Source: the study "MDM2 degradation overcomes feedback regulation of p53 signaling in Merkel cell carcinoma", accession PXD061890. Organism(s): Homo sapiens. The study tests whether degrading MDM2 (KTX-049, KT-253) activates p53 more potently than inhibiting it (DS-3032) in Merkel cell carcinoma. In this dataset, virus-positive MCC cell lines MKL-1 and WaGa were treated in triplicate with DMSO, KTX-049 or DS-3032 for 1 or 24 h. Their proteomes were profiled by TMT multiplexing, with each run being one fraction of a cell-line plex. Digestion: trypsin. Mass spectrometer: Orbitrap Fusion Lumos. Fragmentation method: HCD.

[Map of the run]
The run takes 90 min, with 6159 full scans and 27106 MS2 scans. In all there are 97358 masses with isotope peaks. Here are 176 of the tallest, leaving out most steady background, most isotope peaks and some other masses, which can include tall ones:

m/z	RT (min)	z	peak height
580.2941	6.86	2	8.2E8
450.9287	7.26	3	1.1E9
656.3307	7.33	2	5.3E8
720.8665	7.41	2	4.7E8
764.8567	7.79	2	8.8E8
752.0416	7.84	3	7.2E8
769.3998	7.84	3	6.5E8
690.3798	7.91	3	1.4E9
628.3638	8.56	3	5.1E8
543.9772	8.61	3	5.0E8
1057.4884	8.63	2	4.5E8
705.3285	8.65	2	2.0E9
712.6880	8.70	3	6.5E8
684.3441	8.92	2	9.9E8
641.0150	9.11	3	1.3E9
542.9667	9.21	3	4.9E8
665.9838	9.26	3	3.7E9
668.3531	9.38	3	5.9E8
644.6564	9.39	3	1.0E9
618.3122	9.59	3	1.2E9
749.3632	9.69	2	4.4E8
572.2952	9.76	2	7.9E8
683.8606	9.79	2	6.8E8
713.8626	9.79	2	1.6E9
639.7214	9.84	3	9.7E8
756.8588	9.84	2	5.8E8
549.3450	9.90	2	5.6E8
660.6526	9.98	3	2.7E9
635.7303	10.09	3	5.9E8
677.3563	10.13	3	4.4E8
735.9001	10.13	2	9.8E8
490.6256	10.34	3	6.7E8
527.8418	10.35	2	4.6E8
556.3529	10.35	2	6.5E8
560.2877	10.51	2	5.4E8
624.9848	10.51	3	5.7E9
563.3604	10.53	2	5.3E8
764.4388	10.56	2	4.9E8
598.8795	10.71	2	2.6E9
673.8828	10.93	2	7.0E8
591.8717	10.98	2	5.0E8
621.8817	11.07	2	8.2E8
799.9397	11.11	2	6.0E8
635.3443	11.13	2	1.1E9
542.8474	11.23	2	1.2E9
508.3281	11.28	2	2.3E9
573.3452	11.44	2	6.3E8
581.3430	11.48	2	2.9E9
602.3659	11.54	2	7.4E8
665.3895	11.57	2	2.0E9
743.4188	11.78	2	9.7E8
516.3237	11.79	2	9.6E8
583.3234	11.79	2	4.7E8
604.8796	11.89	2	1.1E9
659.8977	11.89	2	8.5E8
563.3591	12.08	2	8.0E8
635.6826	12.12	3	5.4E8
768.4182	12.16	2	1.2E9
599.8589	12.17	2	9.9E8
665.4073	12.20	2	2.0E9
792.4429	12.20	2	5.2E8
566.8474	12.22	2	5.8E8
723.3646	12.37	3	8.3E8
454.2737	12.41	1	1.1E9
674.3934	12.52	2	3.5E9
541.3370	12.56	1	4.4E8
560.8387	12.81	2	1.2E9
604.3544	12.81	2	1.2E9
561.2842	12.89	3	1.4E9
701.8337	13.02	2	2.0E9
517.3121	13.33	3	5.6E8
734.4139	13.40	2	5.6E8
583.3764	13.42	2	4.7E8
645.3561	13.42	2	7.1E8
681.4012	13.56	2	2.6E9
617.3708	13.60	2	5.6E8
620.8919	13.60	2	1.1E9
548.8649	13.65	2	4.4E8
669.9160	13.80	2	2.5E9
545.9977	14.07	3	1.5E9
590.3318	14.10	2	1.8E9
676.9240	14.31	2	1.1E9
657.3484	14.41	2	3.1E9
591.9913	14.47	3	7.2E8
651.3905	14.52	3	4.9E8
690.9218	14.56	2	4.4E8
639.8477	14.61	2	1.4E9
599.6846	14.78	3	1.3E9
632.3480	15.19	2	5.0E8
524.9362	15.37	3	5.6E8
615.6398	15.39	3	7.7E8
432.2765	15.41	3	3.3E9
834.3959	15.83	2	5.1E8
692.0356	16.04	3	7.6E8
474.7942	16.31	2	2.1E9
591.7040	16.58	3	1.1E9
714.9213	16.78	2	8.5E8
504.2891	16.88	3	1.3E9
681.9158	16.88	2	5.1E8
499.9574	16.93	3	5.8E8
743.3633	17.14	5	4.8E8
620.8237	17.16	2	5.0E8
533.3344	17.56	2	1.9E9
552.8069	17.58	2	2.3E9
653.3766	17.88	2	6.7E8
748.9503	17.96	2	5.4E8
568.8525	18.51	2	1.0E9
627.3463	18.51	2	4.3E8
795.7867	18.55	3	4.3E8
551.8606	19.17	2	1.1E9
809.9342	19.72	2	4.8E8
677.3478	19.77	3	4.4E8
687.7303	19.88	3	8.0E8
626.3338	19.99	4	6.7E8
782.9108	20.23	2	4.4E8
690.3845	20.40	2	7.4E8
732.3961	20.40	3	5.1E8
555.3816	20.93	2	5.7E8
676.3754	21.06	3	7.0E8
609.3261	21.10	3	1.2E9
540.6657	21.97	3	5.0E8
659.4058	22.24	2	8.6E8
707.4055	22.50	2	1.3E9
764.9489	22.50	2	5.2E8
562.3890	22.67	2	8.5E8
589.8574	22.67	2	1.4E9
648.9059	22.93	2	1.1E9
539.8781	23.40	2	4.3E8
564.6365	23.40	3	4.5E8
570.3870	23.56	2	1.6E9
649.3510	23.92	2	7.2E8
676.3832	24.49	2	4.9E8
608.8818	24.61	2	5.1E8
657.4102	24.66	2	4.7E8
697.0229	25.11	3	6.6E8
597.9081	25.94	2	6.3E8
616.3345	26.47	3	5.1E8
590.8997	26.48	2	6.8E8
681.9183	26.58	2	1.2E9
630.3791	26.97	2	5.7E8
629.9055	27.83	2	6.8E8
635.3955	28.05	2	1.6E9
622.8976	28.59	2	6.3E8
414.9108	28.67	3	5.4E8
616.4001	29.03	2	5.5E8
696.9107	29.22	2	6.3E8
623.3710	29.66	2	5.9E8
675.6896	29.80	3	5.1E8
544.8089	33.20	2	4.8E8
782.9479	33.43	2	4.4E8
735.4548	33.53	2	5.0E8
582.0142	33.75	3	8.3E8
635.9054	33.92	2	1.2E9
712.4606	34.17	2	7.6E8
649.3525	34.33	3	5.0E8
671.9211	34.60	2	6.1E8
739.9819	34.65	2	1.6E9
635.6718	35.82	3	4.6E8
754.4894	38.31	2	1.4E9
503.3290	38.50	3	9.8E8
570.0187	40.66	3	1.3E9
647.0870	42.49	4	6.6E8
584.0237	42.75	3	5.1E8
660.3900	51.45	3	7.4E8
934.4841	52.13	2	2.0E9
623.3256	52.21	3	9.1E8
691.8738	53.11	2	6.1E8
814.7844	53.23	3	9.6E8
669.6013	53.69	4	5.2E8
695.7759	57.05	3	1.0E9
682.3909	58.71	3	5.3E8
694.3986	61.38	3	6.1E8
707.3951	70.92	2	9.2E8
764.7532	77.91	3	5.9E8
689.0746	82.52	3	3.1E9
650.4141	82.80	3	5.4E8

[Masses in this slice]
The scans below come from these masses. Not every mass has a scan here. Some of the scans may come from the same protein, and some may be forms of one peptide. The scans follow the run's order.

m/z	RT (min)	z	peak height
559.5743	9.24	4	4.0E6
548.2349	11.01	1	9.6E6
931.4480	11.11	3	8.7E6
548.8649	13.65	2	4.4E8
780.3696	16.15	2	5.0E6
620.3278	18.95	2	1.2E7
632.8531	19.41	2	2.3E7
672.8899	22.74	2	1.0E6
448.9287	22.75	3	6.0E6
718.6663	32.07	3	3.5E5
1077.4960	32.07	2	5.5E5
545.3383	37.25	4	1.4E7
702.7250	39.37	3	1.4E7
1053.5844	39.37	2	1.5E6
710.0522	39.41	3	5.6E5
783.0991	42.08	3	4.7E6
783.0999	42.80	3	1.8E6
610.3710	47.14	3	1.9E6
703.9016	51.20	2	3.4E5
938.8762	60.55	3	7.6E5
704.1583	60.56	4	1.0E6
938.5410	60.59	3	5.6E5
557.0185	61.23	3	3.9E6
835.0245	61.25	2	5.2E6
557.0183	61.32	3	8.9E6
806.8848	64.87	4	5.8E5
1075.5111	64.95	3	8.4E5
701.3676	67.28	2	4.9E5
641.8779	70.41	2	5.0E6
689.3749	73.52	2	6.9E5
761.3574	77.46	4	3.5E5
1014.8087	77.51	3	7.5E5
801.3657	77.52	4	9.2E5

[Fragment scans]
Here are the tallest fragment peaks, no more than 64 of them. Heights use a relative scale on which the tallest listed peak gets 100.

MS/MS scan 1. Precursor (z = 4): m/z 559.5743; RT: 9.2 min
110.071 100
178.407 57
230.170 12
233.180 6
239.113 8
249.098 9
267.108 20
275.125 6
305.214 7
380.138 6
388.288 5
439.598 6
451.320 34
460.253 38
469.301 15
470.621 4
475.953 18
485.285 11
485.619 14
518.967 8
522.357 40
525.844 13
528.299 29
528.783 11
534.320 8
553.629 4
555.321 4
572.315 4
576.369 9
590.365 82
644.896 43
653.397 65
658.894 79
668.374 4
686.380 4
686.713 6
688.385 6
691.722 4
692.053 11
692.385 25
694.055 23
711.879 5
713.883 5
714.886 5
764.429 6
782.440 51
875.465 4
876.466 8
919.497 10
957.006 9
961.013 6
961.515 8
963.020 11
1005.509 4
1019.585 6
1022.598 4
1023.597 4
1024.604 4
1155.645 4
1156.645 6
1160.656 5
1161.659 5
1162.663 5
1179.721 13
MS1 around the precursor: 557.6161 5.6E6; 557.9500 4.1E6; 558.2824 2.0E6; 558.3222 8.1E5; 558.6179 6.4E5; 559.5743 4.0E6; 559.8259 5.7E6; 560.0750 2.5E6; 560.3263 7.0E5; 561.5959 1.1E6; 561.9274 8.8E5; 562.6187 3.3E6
Rank 1: (+304.21)-K(+304.21)AEIEHHEMAK(+304.21)
Confidence in the match: 0.99
Could also be: none found
Source protein: Protein polybromo-1 (PBRM1, Q86U86)
Explained peaks:
110.071,H immonium
239.113,EH-28 internal
249.098,EH-18 internal
267.108,EH internal
275.125,HH internal
305.214,tag ion
439.598,b(6)(3+)
451.320,y(1)
460.253,y(5)(2+)
469.301,b(3)(2+)
485.285,b(7)(3+)
485.619,b(7)(3+) iso1
522.357,y(2)
525.844,b(4)(2+)
528.299,b(8)(3+)
528.783,y(6)(2+)
555.321,prec-17(4+)
590.365,b(5)(2+)
653.397,y(3)
658.894,b(6)(2+)
764.429,y(4)-18
782.440,y(4)
919.497,y(5)
1179.721,b(5)

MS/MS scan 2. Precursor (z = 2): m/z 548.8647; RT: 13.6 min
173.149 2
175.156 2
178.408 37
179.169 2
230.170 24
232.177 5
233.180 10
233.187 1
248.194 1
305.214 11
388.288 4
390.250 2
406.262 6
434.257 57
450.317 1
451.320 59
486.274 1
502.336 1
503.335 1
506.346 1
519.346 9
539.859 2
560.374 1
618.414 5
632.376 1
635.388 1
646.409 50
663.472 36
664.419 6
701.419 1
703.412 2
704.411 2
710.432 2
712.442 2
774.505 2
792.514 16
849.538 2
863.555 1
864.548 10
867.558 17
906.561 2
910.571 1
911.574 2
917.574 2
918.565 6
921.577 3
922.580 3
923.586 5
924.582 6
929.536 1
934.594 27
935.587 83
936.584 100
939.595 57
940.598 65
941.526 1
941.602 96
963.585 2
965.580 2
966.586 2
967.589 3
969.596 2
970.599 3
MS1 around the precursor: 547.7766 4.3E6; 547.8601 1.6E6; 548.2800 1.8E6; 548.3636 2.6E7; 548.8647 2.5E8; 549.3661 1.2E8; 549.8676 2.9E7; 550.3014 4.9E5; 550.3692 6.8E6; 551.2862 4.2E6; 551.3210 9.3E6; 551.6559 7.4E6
Rank 1: unassigned

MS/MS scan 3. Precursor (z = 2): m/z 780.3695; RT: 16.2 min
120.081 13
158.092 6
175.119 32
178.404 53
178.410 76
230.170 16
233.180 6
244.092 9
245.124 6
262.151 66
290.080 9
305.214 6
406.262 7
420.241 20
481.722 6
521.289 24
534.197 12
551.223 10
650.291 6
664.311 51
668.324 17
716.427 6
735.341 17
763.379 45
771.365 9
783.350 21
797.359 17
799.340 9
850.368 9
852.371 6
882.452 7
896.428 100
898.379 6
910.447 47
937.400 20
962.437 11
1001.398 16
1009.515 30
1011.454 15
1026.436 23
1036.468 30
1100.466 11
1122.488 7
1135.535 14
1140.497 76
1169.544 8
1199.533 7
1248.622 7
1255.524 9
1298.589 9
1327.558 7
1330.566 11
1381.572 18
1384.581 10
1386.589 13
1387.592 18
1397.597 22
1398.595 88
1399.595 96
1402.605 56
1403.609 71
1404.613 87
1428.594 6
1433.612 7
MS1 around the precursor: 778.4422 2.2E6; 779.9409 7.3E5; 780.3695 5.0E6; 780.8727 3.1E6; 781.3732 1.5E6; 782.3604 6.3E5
Rank 1: (+304.21)-DEDVFVC(+57.02)ESR
Confidence in the match: 0.99
Could also be: none found
Source protein: Protein polybromo-1 (PBRM1, Q86U86)
Explained peaks:
120.081,F immonium
158.092,y(1)-17
175.119,y(1)
245.124,y(2)-17
262.151,y(2)
305.214,tag ion
420.241,b(1)
521.289,a(2)
534.197,y(4)-17
551.223,y(4)
650.291,y(5)
664.311,b(3)
763.379,b(4)
771.365,prec-18(2+)
797.359,y(6)
882.452,a(5)
896.428,y(7)
910.447,b(5)
1009.515,b(6)
1011.454,y(8)
1122.488,y(9)-18
1140.497,y(9)
1169.544,b(7)
1298.589,b(8)

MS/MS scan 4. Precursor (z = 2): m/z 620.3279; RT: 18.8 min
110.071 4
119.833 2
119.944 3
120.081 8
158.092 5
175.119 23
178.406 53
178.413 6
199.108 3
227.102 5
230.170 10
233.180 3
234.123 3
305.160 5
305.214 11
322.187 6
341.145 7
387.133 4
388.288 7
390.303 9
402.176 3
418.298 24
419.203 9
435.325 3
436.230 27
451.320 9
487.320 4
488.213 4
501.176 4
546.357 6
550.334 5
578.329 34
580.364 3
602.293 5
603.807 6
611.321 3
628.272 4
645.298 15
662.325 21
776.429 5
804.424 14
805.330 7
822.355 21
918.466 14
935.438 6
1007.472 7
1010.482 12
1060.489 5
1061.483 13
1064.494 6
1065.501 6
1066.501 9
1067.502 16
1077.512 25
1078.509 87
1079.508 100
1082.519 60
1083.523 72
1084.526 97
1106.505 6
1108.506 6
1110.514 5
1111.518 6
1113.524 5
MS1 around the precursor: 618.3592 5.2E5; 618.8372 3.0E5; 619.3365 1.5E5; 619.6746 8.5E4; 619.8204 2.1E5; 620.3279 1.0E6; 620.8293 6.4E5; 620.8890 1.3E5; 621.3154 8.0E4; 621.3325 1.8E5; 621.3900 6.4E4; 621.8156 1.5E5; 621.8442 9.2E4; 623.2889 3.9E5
Rank 1: (+304.21)-LC(+57.02)PENFR
Confidence in the match: 0.99
Could also be: none found
Source protein: Protein polybromo-1 (PBRM1, Q86U86)
Explained peaks:
120.081,F immonium
158.092,y(1)-17
175.119,y(1)
305.160,y(2)-17
305.214,tag ion
322.187,y(2)
341.145,PEN internal
387.133,C(+57.02)PE internal
390.303,a(1)
418.298,b(1)
419.203,y(3)-17
436.230,y(3)
488.213,PENF internal
501.176,C(+57.02)PEN internal
550.334,a(2)
578.329,b(2)
611.321,prec-18(2+)
645.298,y(5)-17
662.325,y(5)
776.429,a(4)
804.424,b(4)
805.330,y(6)-17
822.355,y(6)
918.466,b(5)

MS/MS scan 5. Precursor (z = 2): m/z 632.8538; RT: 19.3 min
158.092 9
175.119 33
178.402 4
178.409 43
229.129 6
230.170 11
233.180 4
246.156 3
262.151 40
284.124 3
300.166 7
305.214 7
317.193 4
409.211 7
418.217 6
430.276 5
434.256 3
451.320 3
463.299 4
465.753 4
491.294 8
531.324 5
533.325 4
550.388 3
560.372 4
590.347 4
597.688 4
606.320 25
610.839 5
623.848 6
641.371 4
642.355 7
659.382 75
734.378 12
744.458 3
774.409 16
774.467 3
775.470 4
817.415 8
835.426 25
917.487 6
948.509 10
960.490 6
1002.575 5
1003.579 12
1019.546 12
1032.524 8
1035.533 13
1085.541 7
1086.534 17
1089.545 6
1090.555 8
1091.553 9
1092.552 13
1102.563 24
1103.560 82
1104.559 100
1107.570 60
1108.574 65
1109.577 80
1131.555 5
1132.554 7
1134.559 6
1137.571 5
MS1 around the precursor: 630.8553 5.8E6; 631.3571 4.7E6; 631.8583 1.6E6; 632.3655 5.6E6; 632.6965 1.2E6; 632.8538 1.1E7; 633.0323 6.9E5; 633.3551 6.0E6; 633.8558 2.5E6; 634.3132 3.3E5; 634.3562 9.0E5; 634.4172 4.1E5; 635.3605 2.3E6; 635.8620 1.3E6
Rank 1: (+304.21)-WDQTLAAR
Confidence in the match: 0.99
Could also be: none found
Source protein: Protein polybromo-1 (PBRM1, Q86U86)
Explained peaks:
158.092,y(1)-17
175.119,y(1)
229.129,y(2)-17
246.156,y(2)
300.166,y(3)-17
305.214,tag ion
317.193,y(3)
430.276,y(4)
463.299,a(1)
491.294,b(1)
531.324,y(5)
606.320,b(2)
623.848,prec-18(2+)
641.371,y(6)-18
642.355,y(6)-17
659.382,y(6)
734.378,b(3)
774.409,y(7)
817.415,b(4)-18
835.426,b(4)
948.509,b(5)
1019.546,b(6)

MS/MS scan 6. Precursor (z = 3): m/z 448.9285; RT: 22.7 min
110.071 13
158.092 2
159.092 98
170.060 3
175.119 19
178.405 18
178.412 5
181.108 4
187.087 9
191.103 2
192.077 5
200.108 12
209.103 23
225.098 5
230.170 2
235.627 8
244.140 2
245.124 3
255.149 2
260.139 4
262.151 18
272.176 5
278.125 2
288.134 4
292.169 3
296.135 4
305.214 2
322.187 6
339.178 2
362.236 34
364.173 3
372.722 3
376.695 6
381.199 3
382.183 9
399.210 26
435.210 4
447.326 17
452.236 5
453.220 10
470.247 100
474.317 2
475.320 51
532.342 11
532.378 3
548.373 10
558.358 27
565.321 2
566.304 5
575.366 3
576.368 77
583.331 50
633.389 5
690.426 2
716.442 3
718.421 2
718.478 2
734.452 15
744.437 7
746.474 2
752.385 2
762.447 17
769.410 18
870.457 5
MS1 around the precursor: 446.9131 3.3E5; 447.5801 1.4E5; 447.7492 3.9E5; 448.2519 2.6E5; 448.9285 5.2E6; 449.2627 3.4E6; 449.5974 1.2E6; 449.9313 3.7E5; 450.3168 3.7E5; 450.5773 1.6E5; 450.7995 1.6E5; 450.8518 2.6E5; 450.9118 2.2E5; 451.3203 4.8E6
Rank 1: (+304.21)-GLTWIAHSR
Confidence in the match: 0.99
Could also be: none found
Source protein: Pogo transposable element with ZNF domain (POGZ, Q7Z3K3)
Explained peaks:
110.071,H immonium
158.092,y(1)-17
159.092,W immonium
175.119,y(1)
181.108,AH-28 internal
191.103,y(3)-18(2+)
200.108,y(3)(2+)
209.103,AH internal
225.098,HS internal
235.627,y(4)(2+)
244.140,y(2)-18
245.124,y(2)-17
260.139,TW-28 internal
262.151,y(2)
278.125,AHS-18 internal
288.134,TW internal
292.169,y(5)(2+)
296.135,AHS internal
305.214,tag ion
322.187,IAH internal
362.236,b(1)
376.695,y(6)-17(2+)
381.199,y(3)-18
382.183,y(3)-17
399.210,y(3)
447.326,a(2)
452.236,y(4)-18
453.220,y(4)-17
470.247,y(4)
475.320,b(2)
548.373,a(3)
558.358,b(3)-18
565.321,y(5)-18
566.304,y(5)-17
576.368,b(3)
583.331,y(5)
734.452,a(4)
744.437,b(4)-18
752.385,y(6)-17
762.447,b(4)
769.410,y(6)
870.457,y(7)

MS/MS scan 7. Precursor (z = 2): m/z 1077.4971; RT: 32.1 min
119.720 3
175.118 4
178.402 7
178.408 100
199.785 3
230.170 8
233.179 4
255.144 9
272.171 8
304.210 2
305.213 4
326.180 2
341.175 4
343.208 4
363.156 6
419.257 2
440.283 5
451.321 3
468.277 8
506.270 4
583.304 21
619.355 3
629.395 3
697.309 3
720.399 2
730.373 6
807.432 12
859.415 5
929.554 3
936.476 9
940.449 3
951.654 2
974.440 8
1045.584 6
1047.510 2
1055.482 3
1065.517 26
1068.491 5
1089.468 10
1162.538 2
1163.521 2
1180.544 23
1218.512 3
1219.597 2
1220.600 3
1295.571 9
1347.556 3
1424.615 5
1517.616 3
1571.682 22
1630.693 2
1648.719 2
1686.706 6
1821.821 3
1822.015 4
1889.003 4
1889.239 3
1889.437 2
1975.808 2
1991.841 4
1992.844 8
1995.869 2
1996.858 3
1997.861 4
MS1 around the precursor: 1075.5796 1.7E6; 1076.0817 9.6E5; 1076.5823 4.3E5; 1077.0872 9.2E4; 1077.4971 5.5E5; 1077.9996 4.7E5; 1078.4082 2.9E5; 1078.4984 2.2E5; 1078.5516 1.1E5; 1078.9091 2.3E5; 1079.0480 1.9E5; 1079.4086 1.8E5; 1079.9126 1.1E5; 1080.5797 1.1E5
Rank 1: (+304.21)-YDFEDDEESTIYAPR
Confidence in the match: 0.99
Could also be: none found
Source protein: F-box only protein 38 (FBXO38, Q6PIJ6)
Explained peaks:
175.118,y(1)
255.144,y(2)-17
272.171,y(2)
305.213,tag ion
326.180,y(3)-17
343.208,y(3)
440.283,a(1)
468.277,b(1)
506.270,y(4)
583.304,b(2)
619.355,y(5)
720.399,y(6)
730.373,b(3)
807.432,y(7)
859.415,b(4)
936.476,y(8)
974.440,b(5)
1047.510,y(9)-18
1065.517,y(9)
1068.491,prec-18(2+)
1089.468,b(6)
1162.538,y(10)-18
1163.521,y(10)-17
1180.544,y(10)
1218.512,b(7)
1295.571,y(11)
1347.556,b(8)
1424.615,y(12)
1517.616,b(10)-18
1571.682,y(13)
1630.693,b(11)-18
1648.719,b(11)
1686.706,y(14)

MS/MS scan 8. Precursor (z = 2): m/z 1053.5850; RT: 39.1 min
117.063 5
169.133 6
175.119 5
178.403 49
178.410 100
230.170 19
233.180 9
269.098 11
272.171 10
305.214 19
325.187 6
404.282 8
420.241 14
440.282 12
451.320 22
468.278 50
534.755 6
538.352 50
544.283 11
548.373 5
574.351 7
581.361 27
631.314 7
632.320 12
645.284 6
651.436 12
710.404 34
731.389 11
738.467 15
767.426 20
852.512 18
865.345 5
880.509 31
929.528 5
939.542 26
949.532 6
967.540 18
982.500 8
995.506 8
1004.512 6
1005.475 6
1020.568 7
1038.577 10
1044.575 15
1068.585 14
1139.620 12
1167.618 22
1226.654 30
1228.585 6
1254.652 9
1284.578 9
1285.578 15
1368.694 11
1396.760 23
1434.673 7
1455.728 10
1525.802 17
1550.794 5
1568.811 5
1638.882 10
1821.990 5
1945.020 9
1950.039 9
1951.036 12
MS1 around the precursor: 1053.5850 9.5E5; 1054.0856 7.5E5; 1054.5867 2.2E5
Rank 1: (+304.21)-YIEGLSAESNSISK(+304.21)
Confidence in the match: 0.99
Could also be: none found
Source protein: Protein polybromo-1 (PBRM1, Q86U86)
Explained peaks:
305.214,tag ion
440.282,a(1)
451.320,y(1)
468.278,b(1)
538.352,y(2)
581.361,b(2)
651.436,y(3)
710.404,b(3)
738.467,y(4)
767.426,b(4)
852.512,y(5)
880.509,b(5)
939.542,y(6)
949.532,b(6)-18
967.540,b(6)
1020.568,b(7)-18
1038.577,b(7)
1044.575,prec-18(2+)
1068.585,y(7)
1139.620,y(8)
1167.618,b(8)
1226.654,y(9)
1254.652,b(9)
1368.694,b(10)
1396.760,y(11)
1455.728,b(11)
1525.802,y(12)
1550.794,b(12)-18
1568.811,b(12)
1638.882,y(13)

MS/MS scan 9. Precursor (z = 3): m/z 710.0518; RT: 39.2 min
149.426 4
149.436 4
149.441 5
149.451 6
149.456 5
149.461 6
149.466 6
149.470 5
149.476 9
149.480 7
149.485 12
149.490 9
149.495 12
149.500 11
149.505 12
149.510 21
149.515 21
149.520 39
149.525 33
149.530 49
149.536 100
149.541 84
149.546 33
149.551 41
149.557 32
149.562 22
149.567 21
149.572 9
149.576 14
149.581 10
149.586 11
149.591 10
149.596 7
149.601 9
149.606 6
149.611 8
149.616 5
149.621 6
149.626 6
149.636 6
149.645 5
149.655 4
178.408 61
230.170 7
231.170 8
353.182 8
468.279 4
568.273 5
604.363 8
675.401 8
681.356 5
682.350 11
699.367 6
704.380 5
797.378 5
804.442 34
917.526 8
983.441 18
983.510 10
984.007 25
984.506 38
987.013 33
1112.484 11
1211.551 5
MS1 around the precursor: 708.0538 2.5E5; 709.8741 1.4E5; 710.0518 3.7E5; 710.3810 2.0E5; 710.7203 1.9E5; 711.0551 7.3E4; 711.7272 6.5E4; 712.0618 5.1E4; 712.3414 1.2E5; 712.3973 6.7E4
Rank 1: unidentified

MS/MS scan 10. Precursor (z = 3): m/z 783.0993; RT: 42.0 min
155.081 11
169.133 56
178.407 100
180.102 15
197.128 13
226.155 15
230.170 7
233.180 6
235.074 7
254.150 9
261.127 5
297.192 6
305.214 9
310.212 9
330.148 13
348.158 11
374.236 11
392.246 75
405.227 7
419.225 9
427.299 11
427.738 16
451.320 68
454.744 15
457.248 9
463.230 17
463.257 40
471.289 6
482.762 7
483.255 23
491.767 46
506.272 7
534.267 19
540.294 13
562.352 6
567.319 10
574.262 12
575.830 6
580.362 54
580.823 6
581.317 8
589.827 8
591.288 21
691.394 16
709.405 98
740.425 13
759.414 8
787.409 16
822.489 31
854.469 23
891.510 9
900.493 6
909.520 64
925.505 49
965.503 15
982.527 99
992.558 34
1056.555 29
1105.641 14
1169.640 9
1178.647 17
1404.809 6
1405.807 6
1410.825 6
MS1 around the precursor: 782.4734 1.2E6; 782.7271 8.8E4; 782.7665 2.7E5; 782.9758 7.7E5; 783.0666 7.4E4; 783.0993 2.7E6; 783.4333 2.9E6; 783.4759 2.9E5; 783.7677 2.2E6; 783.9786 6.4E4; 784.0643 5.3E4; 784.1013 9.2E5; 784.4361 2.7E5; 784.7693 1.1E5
Rank 1: (+304.21)-SPPPGNAGPVIM(+15.99)SIEEK(+304.21)
Confidence in the match: 0.99
Could also be: none found
Source protein: Polyadenylate-binding protein 2 (PABPN1, Q86U42) (or a close relative)
Explained peaks:
155.081,PG internal
169.133,PV-28 internal
197.128,PV internal
235.074,M(+15.99)S internal
254.150,GPV internal
261.127,IM(+15.99) internal
305.214,tag ion
310.212,PVI internal
330.148,IM(+15.99)S-18 internal
348.158,IM(+15.99)S internal
392.246,b(1)
451.320,y(1)
457.248,PVIM(+15.99) internal
463.230,PPPGN internal
471.289,b(2)-18
534.267,PPPGNA internal
562.352,y(2)-18
580.362,y(2)
691.394,y(3)-18
709.405,y(3)
740.425,b(5)
822.489,y(4)
854.469,b(6)
891.510,y(5)-18
909.520,y(5)
925.505,b(7)
965.503,b(8)-17
982.527,b(8)
992.558,y(6)-64
1056.555,y(6)
1105.641,y(7)-64
1169.640,y(7)
1178.647,b(10)

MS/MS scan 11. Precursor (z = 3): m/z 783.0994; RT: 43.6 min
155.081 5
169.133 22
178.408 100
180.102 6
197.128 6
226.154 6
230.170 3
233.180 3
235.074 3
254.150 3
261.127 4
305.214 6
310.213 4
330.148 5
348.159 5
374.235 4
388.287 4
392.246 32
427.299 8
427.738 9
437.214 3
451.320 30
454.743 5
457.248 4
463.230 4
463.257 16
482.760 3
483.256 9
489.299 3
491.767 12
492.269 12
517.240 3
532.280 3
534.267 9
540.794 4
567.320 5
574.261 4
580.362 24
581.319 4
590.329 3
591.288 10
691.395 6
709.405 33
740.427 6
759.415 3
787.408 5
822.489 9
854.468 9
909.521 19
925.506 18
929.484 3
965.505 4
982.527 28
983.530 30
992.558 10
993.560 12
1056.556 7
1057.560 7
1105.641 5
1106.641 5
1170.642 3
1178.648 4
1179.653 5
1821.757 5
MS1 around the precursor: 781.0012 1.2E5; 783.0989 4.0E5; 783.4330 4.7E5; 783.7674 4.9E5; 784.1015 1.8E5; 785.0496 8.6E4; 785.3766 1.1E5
The same precursor as scan 10, but 2 min later. The peaks in common include scan 10's b(8), b(10), y(1), y(2), y(3), y(4), y(5) and y(6).
Rank 1: (+304.21)-SPPPGNAGPVIM(+15.99)SIEEK(+304.21)
Confidence in the match: 0.99
Could also be: none found
Source protein: Polyadenylate-binding protein 2 (PABPN1, Q86U42) (or a close relative)
Explained peaks:
254.150,GPV internal
305.214,tag ion
310.213,PVI internal
330.148,IM(+15.99)S-18 internal
348.159,IM(+15.99)S internal
392.246,b(1)
437.214,PPGNA internal
451.320,y(1)
457.248,PVIM(+15.99) internal
463.230,PPPGN internal
489.299,b(2)
534.267,PPPGNA internal
580.362,y(2)
691.395,y(3)-18
709.405,y(3)
740.427,b(5)
822.489,y(4)
854.468,b(6)
909.521,y(5)
925.506,b(7)
965.505,b(8)-17
982.527,b(8)
983.530,b(8) iso1
992.558,y(6)-64
993.560,y(6)-64 iso1
1056.556,y(6)
1057.560,y(6) iso1
1105.641,y(7)-64
1106.641,y(7)-64 iso1
1178.648,b(10)
1179.653,b(10) iso1

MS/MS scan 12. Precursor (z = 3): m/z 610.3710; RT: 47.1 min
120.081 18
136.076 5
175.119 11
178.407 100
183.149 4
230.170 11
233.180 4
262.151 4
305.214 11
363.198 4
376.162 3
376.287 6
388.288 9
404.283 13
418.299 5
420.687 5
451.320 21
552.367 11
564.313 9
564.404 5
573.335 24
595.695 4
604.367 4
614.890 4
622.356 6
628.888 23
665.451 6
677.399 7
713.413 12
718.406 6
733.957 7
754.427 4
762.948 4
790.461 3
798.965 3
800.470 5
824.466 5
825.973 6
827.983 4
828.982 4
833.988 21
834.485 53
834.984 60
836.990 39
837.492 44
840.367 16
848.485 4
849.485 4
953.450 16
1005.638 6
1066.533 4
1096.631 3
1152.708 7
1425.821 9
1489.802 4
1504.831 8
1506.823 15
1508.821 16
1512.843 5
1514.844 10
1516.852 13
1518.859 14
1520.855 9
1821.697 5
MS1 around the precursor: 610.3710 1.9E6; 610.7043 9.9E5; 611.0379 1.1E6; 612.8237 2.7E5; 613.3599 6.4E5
Rank 1: (+304.21)-VC(+57.02)LFK(+304.21)PITSR
Confidence in the match: 0.99
Could also be: none found
Source protein: Cap-specific mRNA (nucleoside-2'-O-)-methyltransferase 1 (CMTR1, Q8N1G2)
Explained peaks:
120.081,F immonium
175.119,y(1)
262.151,y(2)
305.214,tag ion
363.198,y(3)
376.287,a(1)
404.283,b(1)
564.313,b(2)
573.335,y(5)
604.367,prec-18(3+)
628.888,b(5)(2+)
677.399,b(3)
713.413,y(9)(2+)
733.957,b(7)(2+)
824.466,b(4)
1005.638,y(6)
1152.708,y(7)
1425.821,y(9)

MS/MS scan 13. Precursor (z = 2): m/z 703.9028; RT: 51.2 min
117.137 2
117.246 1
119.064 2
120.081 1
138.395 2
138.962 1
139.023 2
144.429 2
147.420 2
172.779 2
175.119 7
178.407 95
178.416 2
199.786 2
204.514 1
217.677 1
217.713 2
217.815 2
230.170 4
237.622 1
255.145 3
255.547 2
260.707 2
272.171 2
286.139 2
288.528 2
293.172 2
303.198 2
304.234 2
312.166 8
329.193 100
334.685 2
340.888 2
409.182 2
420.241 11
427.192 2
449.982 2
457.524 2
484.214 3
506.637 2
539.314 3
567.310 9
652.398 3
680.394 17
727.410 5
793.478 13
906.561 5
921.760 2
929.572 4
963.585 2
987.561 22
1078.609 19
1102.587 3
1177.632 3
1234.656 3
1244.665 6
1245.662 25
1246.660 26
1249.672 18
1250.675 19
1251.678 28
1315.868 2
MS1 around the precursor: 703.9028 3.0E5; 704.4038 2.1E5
Rank 1: (+304.21)-DFIILGN(+0.98)GPR
Confidence in the match: 0.99
Could also be: none found
Source protein: Zinc finger protein 462 (ZNF462, Q96JM2)
Explained peaks:
120.081,F immonium
175.119,y(1)
255.145,y(2)-17
272.171,y(2)
286.139,LGN(+0.98) internal
312.166,y(3)-17
329.193,y(3)
420.241,b(1)
427.192,y(4)-17
484.214,y(5)-17
539.314,a(2)
567.310,b(2)
652.398,a(3)
680.394,b(3)
727.410,y(7)
793.478,b(4)
906.561,b(5)
963.585,b(6)
987.561,y(9)
1078.609,b(7)

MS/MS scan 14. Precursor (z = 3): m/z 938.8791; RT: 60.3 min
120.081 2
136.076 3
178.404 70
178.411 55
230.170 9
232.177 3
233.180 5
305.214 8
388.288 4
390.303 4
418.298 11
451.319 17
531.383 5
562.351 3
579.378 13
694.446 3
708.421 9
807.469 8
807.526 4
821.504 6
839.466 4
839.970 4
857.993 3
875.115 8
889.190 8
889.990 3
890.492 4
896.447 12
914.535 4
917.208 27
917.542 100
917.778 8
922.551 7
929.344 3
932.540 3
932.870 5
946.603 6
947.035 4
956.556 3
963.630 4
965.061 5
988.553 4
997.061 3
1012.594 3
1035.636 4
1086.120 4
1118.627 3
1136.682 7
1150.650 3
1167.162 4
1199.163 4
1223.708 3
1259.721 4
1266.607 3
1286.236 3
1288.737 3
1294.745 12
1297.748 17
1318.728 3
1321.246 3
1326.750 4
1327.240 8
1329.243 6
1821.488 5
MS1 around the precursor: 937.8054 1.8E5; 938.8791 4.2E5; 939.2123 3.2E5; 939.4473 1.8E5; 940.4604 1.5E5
Rank 1: (+304.21)-IIYLRPM(+15.99)QQVDTLTLEQK(+304.21) via the M+1 peak
Confidence in the match: 0.95
Could also be: none found
Source protein: F-box only protein 38 (FBXO38, Q6PIJ6)
Explained peaks:
136.076,Y immonium
305.214,tag ion
390.303,a(1)
418.298,b(1)
451.319,y(1)
531.383,b(2)
562.351,y(2)-17
579.378,y(2)
694.446,b(3)
708.421,y(3)
807.526,b(4)
821.504,y(4)
839.466,b(11)(2+)
839.970,b(11)(2+) iso1
889.990,b(12)(2+)
890.492,b(12)(2+) iso1
917.208,prec-64(3+)
917.542,prec-64(3+) iso1
922.551,y(5)
932.540,prec-18(3+)
932.870,prec-17(3+)
946.603,b(5)-17
963.630,b(5)
988.553,b(14)-17(2+)
997.061,b(14)(2+)
1035.636,y(6)
1136.682,y(7)

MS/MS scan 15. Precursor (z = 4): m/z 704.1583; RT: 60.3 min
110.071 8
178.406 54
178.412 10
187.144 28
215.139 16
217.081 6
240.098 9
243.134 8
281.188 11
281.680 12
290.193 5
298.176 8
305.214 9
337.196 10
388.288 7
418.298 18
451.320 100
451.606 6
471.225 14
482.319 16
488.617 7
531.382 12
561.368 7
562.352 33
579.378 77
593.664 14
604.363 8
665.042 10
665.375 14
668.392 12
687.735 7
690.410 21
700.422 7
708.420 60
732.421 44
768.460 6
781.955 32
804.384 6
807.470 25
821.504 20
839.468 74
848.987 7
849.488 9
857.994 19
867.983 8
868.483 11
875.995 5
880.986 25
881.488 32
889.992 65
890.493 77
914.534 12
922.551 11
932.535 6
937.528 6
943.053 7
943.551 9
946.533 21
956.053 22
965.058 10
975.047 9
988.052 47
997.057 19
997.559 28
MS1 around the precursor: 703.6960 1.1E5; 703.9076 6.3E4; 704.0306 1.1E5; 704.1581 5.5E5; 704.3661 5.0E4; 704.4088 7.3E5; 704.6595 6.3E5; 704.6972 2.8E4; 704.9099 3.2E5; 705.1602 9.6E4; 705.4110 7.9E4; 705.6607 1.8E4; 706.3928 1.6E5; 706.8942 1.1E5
Rank 1: (+304.21)-IIYLRPM(+15.99)QQVDTLTLEQK(+304.21)
Confidence in the match: 0.99
Could also be: none found
Source protein: F-box only protein 38 (FBXO38, Q6PIJ6)
Explained peaks:
187.144,TL-28 internal
215.139,TL internal
217.081,DT internal
243.134,LE internal
281.680,y(2)-17(2+)
290.193,y(2)(2+)
305.214,tag ion
418.298,b(1)
451.320,y(1)
482.319,b(5)(2+)
531.382,b(2)
561.368,y(2)-18
562.352,y(2)-17
579.378,y(2)
604.363,b(7)(2+)
668.392,b(8)(2+)
690.410,y(3)-18
708.420,y(3)
732.421,b(9)(2+)
781.955,b(10)(2+)
821.504,y(4)
839.468,b(11)(2+)
880.986,b(12)-18(2+)
881.488,b(12)-18(2+) iso1
889.992,b(12)(2+)
890.493,b(12)(2+) iso1
922.551,y(5)
937.528,b(13)-18(2+)
946.533,b(13)(2+)
988.052,b(14)-18(2+)
997.057,b(14)(2+)
997.559,b(14)(2+) iso1

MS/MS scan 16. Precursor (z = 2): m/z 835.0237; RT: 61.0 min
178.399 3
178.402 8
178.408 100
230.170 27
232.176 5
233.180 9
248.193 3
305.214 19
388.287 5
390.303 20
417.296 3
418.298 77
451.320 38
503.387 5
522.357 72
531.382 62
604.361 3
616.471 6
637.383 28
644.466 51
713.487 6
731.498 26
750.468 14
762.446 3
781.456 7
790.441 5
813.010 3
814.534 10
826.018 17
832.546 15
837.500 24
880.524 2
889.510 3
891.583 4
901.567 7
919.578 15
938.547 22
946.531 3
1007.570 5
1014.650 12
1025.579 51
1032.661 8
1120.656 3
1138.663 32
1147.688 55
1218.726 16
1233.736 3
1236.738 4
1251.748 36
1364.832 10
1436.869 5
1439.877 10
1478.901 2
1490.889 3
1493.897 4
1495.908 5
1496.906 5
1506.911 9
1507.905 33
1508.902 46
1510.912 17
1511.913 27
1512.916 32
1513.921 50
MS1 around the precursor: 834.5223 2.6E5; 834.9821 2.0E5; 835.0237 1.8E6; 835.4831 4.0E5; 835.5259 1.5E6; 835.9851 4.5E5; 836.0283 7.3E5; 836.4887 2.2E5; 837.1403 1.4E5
Rank 1: (+304.21)-LLLSTSLDAK(+304.21)
Confidence in the match: 0.99
Could also be: none found
Source protein: Integrator complex subunit 3 (INTS3, Q68E01)
Explained peaks:
305.214,tag ion
390.303,a(1)
418.298,b(1)
451.320,y(1)
503.387,a(2)
522.357,y(2)
531.382,b(2)
616.471,a(3)
637.383,y(3)
644.466,b(3)
713.487,b(4)-18
731.498,b(4)
750.468,y(4)
814.534,b(5)-18
826.018,prec-18(2+)
832.546,b(5)
837.500,y(5)
891.583,a(6)
901.567,b(6)-18
919.578,b(6)
938.547,y(6)
1007.570,y(7)-18
1014.650,b(7)-18
1025.579,y(7)
1032.661,b(7)
1120.656,y(8)-18
1138.663,y(8)
1147.688,b(8)
1218.726,b(9)
1233.736,y(9)-18
1251.748,y(9)

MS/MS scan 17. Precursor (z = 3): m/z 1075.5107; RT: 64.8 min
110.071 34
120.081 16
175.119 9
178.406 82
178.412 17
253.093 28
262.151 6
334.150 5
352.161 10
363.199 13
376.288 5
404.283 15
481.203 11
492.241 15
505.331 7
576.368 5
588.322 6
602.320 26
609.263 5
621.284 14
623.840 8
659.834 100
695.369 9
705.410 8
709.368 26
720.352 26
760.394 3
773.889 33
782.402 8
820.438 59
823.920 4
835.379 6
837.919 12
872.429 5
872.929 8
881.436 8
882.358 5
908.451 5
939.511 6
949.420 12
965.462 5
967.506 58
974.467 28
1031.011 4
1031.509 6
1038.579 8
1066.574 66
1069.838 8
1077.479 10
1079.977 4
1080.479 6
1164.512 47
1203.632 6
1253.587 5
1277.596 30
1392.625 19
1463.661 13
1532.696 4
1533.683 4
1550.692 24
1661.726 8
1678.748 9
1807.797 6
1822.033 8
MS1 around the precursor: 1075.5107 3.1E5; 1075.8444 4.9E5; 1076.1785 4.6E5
Rank 1: (+304.21)-VTAEDFVHDVEQSADISQNDVEETSR
Confidence in the match: 0.99
Could also be: none found
Source protein: Zinc finger protein 462 (ZNF462, Q96JM2)
Explained peaks:
110.071,H immonium
120.081,F immonium
175.119,y(1)
253.093,HD internal
262.151,y(2)
352.161,VHD internal
363.199,y(3)
376.288,a(1)
404.283,b(1)
481.203,HDVE internal
492.241,y(4)
505.331,b(2)
576.368,b(3)
602.320,b(8)(2+)
621.284,y(5)
659.834,b(9)(2+)
705.410,b(4)
709.368,b(10)(2+)
720.352,y(6)
773.889,b(11)(2+)
820.438,b(5)
835.379,y(7)
837.919,b(12)(2+)
872.429,b(13)-18(2+)
872.929,b(13)-17(2+)
881.436,b(13)(2+)
939.511,a(6)
949.420,y(8)
965.462,b(15)-18(2+)
967.506,b(6)
974.467,b(15)(2+)
1031.011,b(16)(2+)
1031.509,b(16)(2+) iso1
1038.579,a(7)
1066.574,b(7)
1069.838,prec-17(3+)
1077.479,y(9)
1079.977,y(19)(2+)
1080.479,y(19)(2+) iso1
1164.512,y(10)
1203.632,b(8)
1277.596,y(11)
1392.625,y(12)
1463.661,y(13)
1550.692,y(14)
1661.726,y(15)-17
1678.748,y(15)
1807.797,y(16)

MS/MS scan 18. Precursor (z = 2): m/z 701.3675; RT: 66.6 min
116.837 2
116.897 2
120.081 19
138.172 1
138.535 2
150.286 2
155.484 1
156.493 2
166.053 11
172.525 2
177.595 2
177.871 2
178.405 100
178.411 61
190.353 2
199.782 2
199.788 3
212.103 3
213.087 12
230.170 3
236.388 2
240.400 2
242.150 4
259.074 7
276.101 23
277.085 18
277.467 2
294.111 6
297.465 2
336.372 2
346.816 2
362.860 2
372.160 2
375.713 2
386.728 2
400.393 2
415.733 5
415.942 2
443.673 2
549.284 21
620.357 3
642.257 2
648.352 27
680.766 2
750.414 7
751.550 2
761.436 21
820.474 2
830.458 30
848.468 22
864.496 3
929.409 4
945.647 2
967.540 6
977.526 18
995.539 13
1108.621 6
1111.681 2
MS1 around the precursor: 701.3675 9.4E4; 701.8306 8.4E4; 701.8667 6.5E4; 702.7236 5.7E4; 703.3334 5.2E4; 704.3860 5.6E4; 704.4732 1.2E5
Rank 1: (+304.21)-EDVLSFIQM(+15.99)
Confidence in the match: 0.99
Could also be: none found
Source protein: Cap-specific mRNA (nucleoside-2'-O-)-methyltransferase 1 (CMTR1, Q8N1G2)
Explained peaks:
120.081,F immonium
166.053,y(1)
242.150,IQ internal
276.101,y(2)-18
277.085,y(2)-17
294.111,y(2)
549.284,b(2)
620.357,a(3)
648.352,b(3)
761.436,b(4)
820.474,a(5)
830.458,b(5)-18
848.468,b(5)
967.540,a(6)
977.526,b(6)-18
995.539,b(6)
1108.621,b(7)

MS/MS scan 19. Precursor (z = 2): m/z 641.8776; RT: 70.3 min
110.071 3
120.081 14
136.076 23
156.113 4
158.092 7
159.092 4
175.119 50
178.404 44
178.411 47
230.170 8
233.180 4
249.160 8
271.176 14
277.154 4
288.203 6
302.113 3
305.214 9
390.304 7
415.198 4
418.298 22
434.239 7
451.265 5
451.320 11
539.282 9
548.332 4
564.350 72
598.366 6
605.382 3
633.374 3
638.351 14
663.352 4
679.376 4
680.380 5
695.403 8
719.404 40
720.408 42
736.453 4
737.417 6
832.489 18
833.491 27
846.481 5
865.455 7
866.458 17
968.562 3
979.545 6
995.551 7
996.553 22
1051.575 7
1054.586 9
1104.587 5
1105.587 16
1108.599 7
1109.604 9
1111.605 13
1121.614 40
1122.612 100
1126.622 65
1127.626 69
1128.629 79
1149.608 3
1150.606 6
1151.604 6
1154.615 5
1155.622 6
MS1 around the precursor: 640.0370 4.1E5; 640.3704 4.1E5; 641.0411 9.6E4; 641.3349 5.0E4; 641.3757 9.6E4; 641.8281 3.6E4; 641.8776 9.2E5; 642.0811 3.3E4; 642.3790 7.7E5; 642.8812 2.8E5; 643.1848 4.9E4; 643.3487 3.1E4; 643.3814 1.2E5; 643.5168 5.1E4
Rank 1: (+304.21)-LWDLYLR
Confidence in the match: 0.99
Could also be: none found
Source protein: Protein polybromo-1 (PBRM1, Q86U86)
Explained peaks:
136.076,Y immonium
158.092,y(1)-17
159.092,W immonium
175.119,y(1)
271.176,y(2)-17
288.203,y(2)
305.214,tag ion
390.304,a(1)
415.198,WDL internal
418.298,b(1)
434.239,y(3)-17
451.265,y(3)
564.350,y(4)
679.376,y(5)
719.404,b(3)
832.489,b(4)
865.455,y(6)
995.551,b(5)

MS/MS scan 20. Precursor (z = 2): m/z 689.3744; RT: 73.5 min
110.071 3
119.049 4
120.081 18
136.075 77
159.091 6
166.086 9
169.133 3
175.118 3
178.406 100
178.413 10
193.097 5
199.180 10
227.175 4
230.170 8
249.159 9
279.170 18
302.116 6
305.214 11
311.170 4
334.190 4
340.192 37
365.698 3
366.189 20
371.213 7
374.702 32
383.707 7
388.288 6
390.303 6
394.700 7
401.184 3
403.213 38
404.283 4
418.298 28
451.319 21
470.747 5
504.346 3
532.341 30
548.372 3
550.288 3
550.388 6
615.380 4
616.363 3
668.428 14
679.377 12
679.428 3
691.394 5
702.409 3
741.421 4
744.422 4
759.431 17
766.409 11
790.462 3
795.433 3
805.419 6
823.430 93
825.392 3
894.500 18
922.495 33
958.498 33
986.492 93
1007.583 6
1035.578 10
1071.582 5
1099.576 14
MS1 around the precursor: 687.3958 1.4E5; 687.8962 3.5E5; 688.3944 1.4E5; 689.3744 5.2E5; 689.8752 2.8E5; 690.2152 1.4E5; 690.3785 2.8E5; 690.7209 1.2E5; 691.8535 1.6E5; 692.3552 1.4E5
Rank 1: (+304.21)-INM(+15.99)SGYILF
Confidence in the match: 0.99
Could also be: none found
Source protein: Protein polybromo-1 (PBRM1, Q86U86)
Explained peaks:
120.081,F immonium
136.075,Y immonium
166.086,y(1)
199.180,IL-28 internal
227.175,IL internal
279.170,y(2)
305.214,tag ion
390.303,a(1)
418.298,b(1)
504.346,a(2)
532.341,b(2)
615.380,b(3)-64
679.377,b(3)
702.409,b(4)-64
759.431,b(5)-64
766.409,b(4)
795.433,a(5)
805.419,b(5)-18
823.430,b(5)
922.495,b(6)-64
958.498,a(6)
986.492,b(6)
1035.578,b(7)-64
1071.582,a(7)
1099.576,b(7)

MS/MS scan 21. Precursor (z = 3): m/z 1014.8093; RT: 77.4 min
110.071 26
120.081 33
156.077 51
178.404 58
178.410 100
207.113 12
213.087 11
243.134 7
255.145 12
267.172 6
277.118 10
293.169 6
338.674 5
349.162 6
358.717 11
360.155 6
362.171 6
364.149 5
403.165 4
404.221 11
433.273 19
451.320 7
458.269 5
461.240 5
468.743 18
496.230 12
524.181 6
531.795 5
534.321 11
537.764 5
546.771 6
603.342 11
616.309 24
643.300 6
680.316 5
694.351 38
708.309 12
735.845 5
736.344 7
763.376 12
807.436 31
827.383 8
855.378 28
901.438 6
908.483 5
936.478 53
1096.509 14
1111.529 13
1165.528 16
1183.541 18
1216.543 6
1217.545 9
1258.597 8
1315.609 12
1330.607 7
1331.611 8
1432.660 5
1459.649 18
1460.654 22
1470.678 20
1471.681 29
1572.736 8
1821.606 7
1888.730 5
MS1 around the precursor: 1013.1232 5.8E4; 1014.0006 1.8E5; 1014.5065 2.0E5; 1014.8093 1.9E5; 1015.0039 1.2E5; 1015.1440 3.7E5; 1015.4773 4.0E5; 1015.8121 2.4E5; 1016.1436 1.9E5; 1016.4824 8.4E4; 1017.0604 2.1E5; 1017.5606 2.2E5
Rank 1: (+304.21)-QTC(+57.02)LEC(+57.02)SFEIPDFPNHFPTYVH
Confidence in the match: 0.99
Could also be: none found
Source protein: Pogo transposable element with ZNF domain (POGZ, Q7Z3K3)
Explained peaks:
110.071,H immonium
120.081,F immonium
156.077,y(1)
213.087,PD internal
243.134,LE internal
255.145,y(2)
277.118,FE internal
349.162,PNH internal
360.155,PDF internal
362.171,PTY internal
364.149,SFE internal
403.165,C(+57.02)LE internal
433.273,b(1)
461.240,PTYV internal
496.230,FPNH internal
524.181,EC(+57.02)SF internal
534.321,b(2)
616.309,y(5)
694.351,b(3)
708.309,PDFPNH internal
735.845,y(12)(2+)
736.344,y(12)(2+) iso1
763.376,y(6)
807.436,b(4)
908.483,a(5)
936.478,b(5)
1096.509,b(6)
1111.529,y(9)
1165.528,b(7)-18
1183.541,b(7)
1258.597,y(10)
1330.607,b(8)
1331.611,b(8) iso1
1459.649,b(9)
1460.654,b(9) iso1
1470.678,y(12)
1471.681,y(12) iso1
1572.736,b(10)

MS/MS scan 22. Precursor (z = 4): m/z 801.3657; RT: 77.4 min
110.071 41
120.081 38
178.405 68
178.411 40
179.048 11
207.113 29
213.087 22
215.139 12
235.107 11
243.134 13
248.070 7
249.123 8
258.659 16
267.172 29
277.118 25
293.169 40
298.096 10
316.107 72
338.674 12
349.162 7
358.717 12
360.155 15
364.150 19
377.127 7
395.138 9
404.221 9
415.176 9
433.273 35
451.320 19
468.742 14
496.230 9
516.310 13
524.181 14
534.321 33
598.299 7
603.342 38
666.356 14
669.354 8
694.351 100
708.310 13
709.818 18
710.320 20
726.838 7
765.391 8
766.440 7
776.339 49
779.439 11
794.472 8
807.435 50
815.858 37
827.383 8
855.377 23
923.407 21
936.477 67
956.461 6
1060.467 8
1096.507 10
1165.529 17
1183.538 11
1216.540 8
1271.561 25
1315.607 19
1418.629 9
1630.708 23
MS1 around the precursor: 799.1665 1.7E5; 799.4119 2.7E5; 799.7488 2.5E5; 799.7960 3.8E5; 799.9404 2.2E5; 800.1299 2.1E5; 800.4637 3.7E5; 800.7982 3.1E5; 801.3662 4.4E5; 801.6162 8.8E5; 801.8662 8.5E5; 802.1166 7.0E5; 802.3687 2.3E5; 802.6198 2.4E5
Relative to scan 21, this peptide measures about 160.03 Da heavier. The two peak together, so the shorter may have broken off the longer in the ion source. Recurring here: that scan's b(1), b(2), b(3), b(4), b(5), b(6) and b(7). Shifted by that mass: scan 21's y(1) to 316.107 (y(2) here), y(2) to 415.176 (y(3) here), y(5) to 776.339 (y(6) here), y(6) to 923.407 (y(7) here), y(9) to 1271.561 (y(10) here).
Rank 1: (+304.21)-QTC(+57.02)LEC(+57.02)SFEIPDFPNHFPTYVHC(+57.02)
Confidence in the match: 0.99
Could also be: none found
Source protein: Pogo transposable element with ZNF domain (POGZ, Q7Z3K3)
Explained peaks:
110.071,H immonium
120.081,F immonium
179.048,y(1)
207.113,SF-28 internal
213.087,PD internal
215.139,LE-28 internal
235.107,SF internal
243.134,LE internal
248.070,C(+57.02)S internal
249.123,FE-28 internal
277.118,FE internal
298.096,y(2)-18
316.107,y(2)
349.162,PNH internal
360.155,PDF internal
364.150,SFE internal
377.127,C(+57.02)SF-18 internal
395.138,C(+57.02)SF internal
415.176,y(3)
433.273,b(1)
496.230,FPNH internal
516.310,b(2)-18
524.181,EC(+57.02)SF internal
534.321,b(2)
598.299,PTYVH internal
666.356,a(3)
694.351,b(3)
708.310,PDFPNH internal
709.818,y(11)(2+)
710.320,y(11)(2+) iso1
776.339,y(6)
779.439,a(4)
807.435,b(4)
815.858,y(13)(2+)
923.407,y(7)
936.477,b(5)
1060.467,y(8)
1096.507,b(6)
1165.529,b(7)-18
1183.538,b(7)
1271.561,y(10)
1418.629,y(11)
1630.708,y(13)

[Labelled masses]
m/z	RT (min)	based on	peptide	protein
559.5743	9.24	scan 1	(+304.21)-K(+304.21)AEIEHHEMAK(+304.21)	PBRM1
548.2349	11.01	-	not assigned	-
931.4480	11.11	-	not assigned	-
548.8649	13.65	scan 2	not assigned	-
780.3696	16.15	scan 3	(+304.21)-DEDVFVC(+57.02)ESR	PBRM1
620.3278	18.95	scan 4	(+304.21)-LC(+57.02)PENFR	PBRM1
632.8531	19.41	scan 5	(+304.21)-WDQTLAAR	PBRM1
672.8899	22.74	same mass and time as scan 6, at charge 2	(+304.21)-GLTWIAHSR	POGZ
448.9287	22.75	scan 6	(+304.21)-GLTWIAHSR	POGZ
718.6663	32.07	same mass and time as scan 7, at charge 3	(+304.21)-YDFEDDEESTIYAPR	FBXO38
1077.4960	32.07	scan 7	(+304.21)-YDFEDDEESTIYAPR	FBXO38
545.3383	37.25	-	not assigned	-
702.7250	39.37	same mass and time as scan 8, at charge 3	(+304.21)-YIEGLSAESNSISK(+304.21)	PBRM1
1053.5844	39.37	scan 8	(+304.21)-YIEGLSAESNSISK(+304.21)	PBRM1
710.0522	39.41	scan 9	not assigned	-
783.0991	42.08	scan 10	(+304.21)-SPPPGNAGPVIM(+15.99)SIEEK(+304.21)	PABPN1 (or a close relative)
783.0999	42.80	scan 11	(+304.21)-SPPPGNAGPVIM(+15.99)SIEEK(+304.21)	PABPN1 (or a close relative)
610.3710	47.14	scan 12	(+304.21)-VC(+57.02)LFK(+304.21)PITSR	CMTR1
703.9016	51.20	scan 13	(+304.21)-DFIILGN(+0.98)GPR	ZNF462
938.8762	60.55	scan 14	(+304.21)-IIYLRPM(+15.99)QQVDTLTLEQK(+304.21) via the M+1 peak	FBXO38
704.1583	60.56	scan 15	(+304.21)-IIYLRPM(+15.99)QQVDTLTLEQK(+304.21)	FBXO38
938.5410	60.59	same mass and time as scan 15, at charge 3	(+304.21)-IIYLRPM(+15.99)QQVDTLTLEQK(+304.21)	FBXO38
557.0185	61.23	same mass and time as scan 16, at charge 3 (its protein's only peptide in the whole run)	(+304.21)-LLLSTSLDAK(+304.21)	INTS3 (rests on one peptide)
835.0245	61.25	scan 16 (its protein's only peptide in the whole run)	(+304.21)-LLLSTSLDAK(+304.21)	INTS3 (rests on one peptide)
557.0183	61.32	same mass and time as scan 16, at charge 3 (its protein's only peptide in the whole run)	(+304.21)-LLLSTSLDAK(+304.21)	INTS3 (rests on one peptide)
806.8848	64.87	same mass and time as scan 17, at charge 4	(+304.21)-VTAEDFVHDVEQSADISQNDVEETSR	ZNF462
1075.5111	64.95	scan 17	(+304.21)-VTAEDFVHDVEQSADISQNDVEETSR	ZNF462
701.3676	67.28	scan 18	(+304.21)-EDVLSFIQM(+15.99)	CMTR1
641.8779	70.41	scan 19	(+304.21)-LWDLYLR	PBRM1
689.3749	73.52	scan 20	(+304.21)-INM(+15.99)SGYILF	PBRM1
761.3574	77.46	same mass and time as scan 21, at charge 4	(+304.21)-QTC(+57.02)LEC(+57.02)SFEIPDFPNHFPTYVH	POGZ
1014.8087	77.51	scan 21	(+304.21)-QTC(+57.02)LEC(+57.02)SFEIPDFPNHFPTYVH	POGZ
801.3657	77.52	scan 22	(+304.21)-QTC(+57.02)LEC(+57.02)SFEIPDFPNHFPTYVHC(+57.02)	POGZ

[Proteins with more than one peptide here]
- Scans 1, 3, 4, 5, 8, 19 and 20: 7 peptides of Protein polybromo-1 (PBRM1, Q86U86). These scans cover residues 140-146, 284-294, 1046-1062, 1381-1389 and 1613-1634 of its 1689 residues.
- Scans 6, 21 and 22: 3 peptides of Pogo transposable element with ZNF domain (POGZ, Q7Z3K3). These scans cover residues 751-773 and 849-857 of its 1410 residues.
- Scans 7, 14 and 15: 2 peptides of F-box only protein 38 (FBXO38, Q6PIJ6). These scans cover residues 1000-1017 and 1122-1136 of its 1188 residues.
- Scans 12 and 18: 2 peptides of Cap-specific mRNA (nucleoside-2'-O-)-methyltransferase 1 (CMTR1, Q8N1G2). These scans cover residues 427-436 and 824-832 of its 835 residues.
- Scans 13 and 17: 2 peptides of Zinc finger protein 462 (ZNF462, Q96JM2). These scans cover residues 1543-1568 and 1877-1886 of its 2506 residues.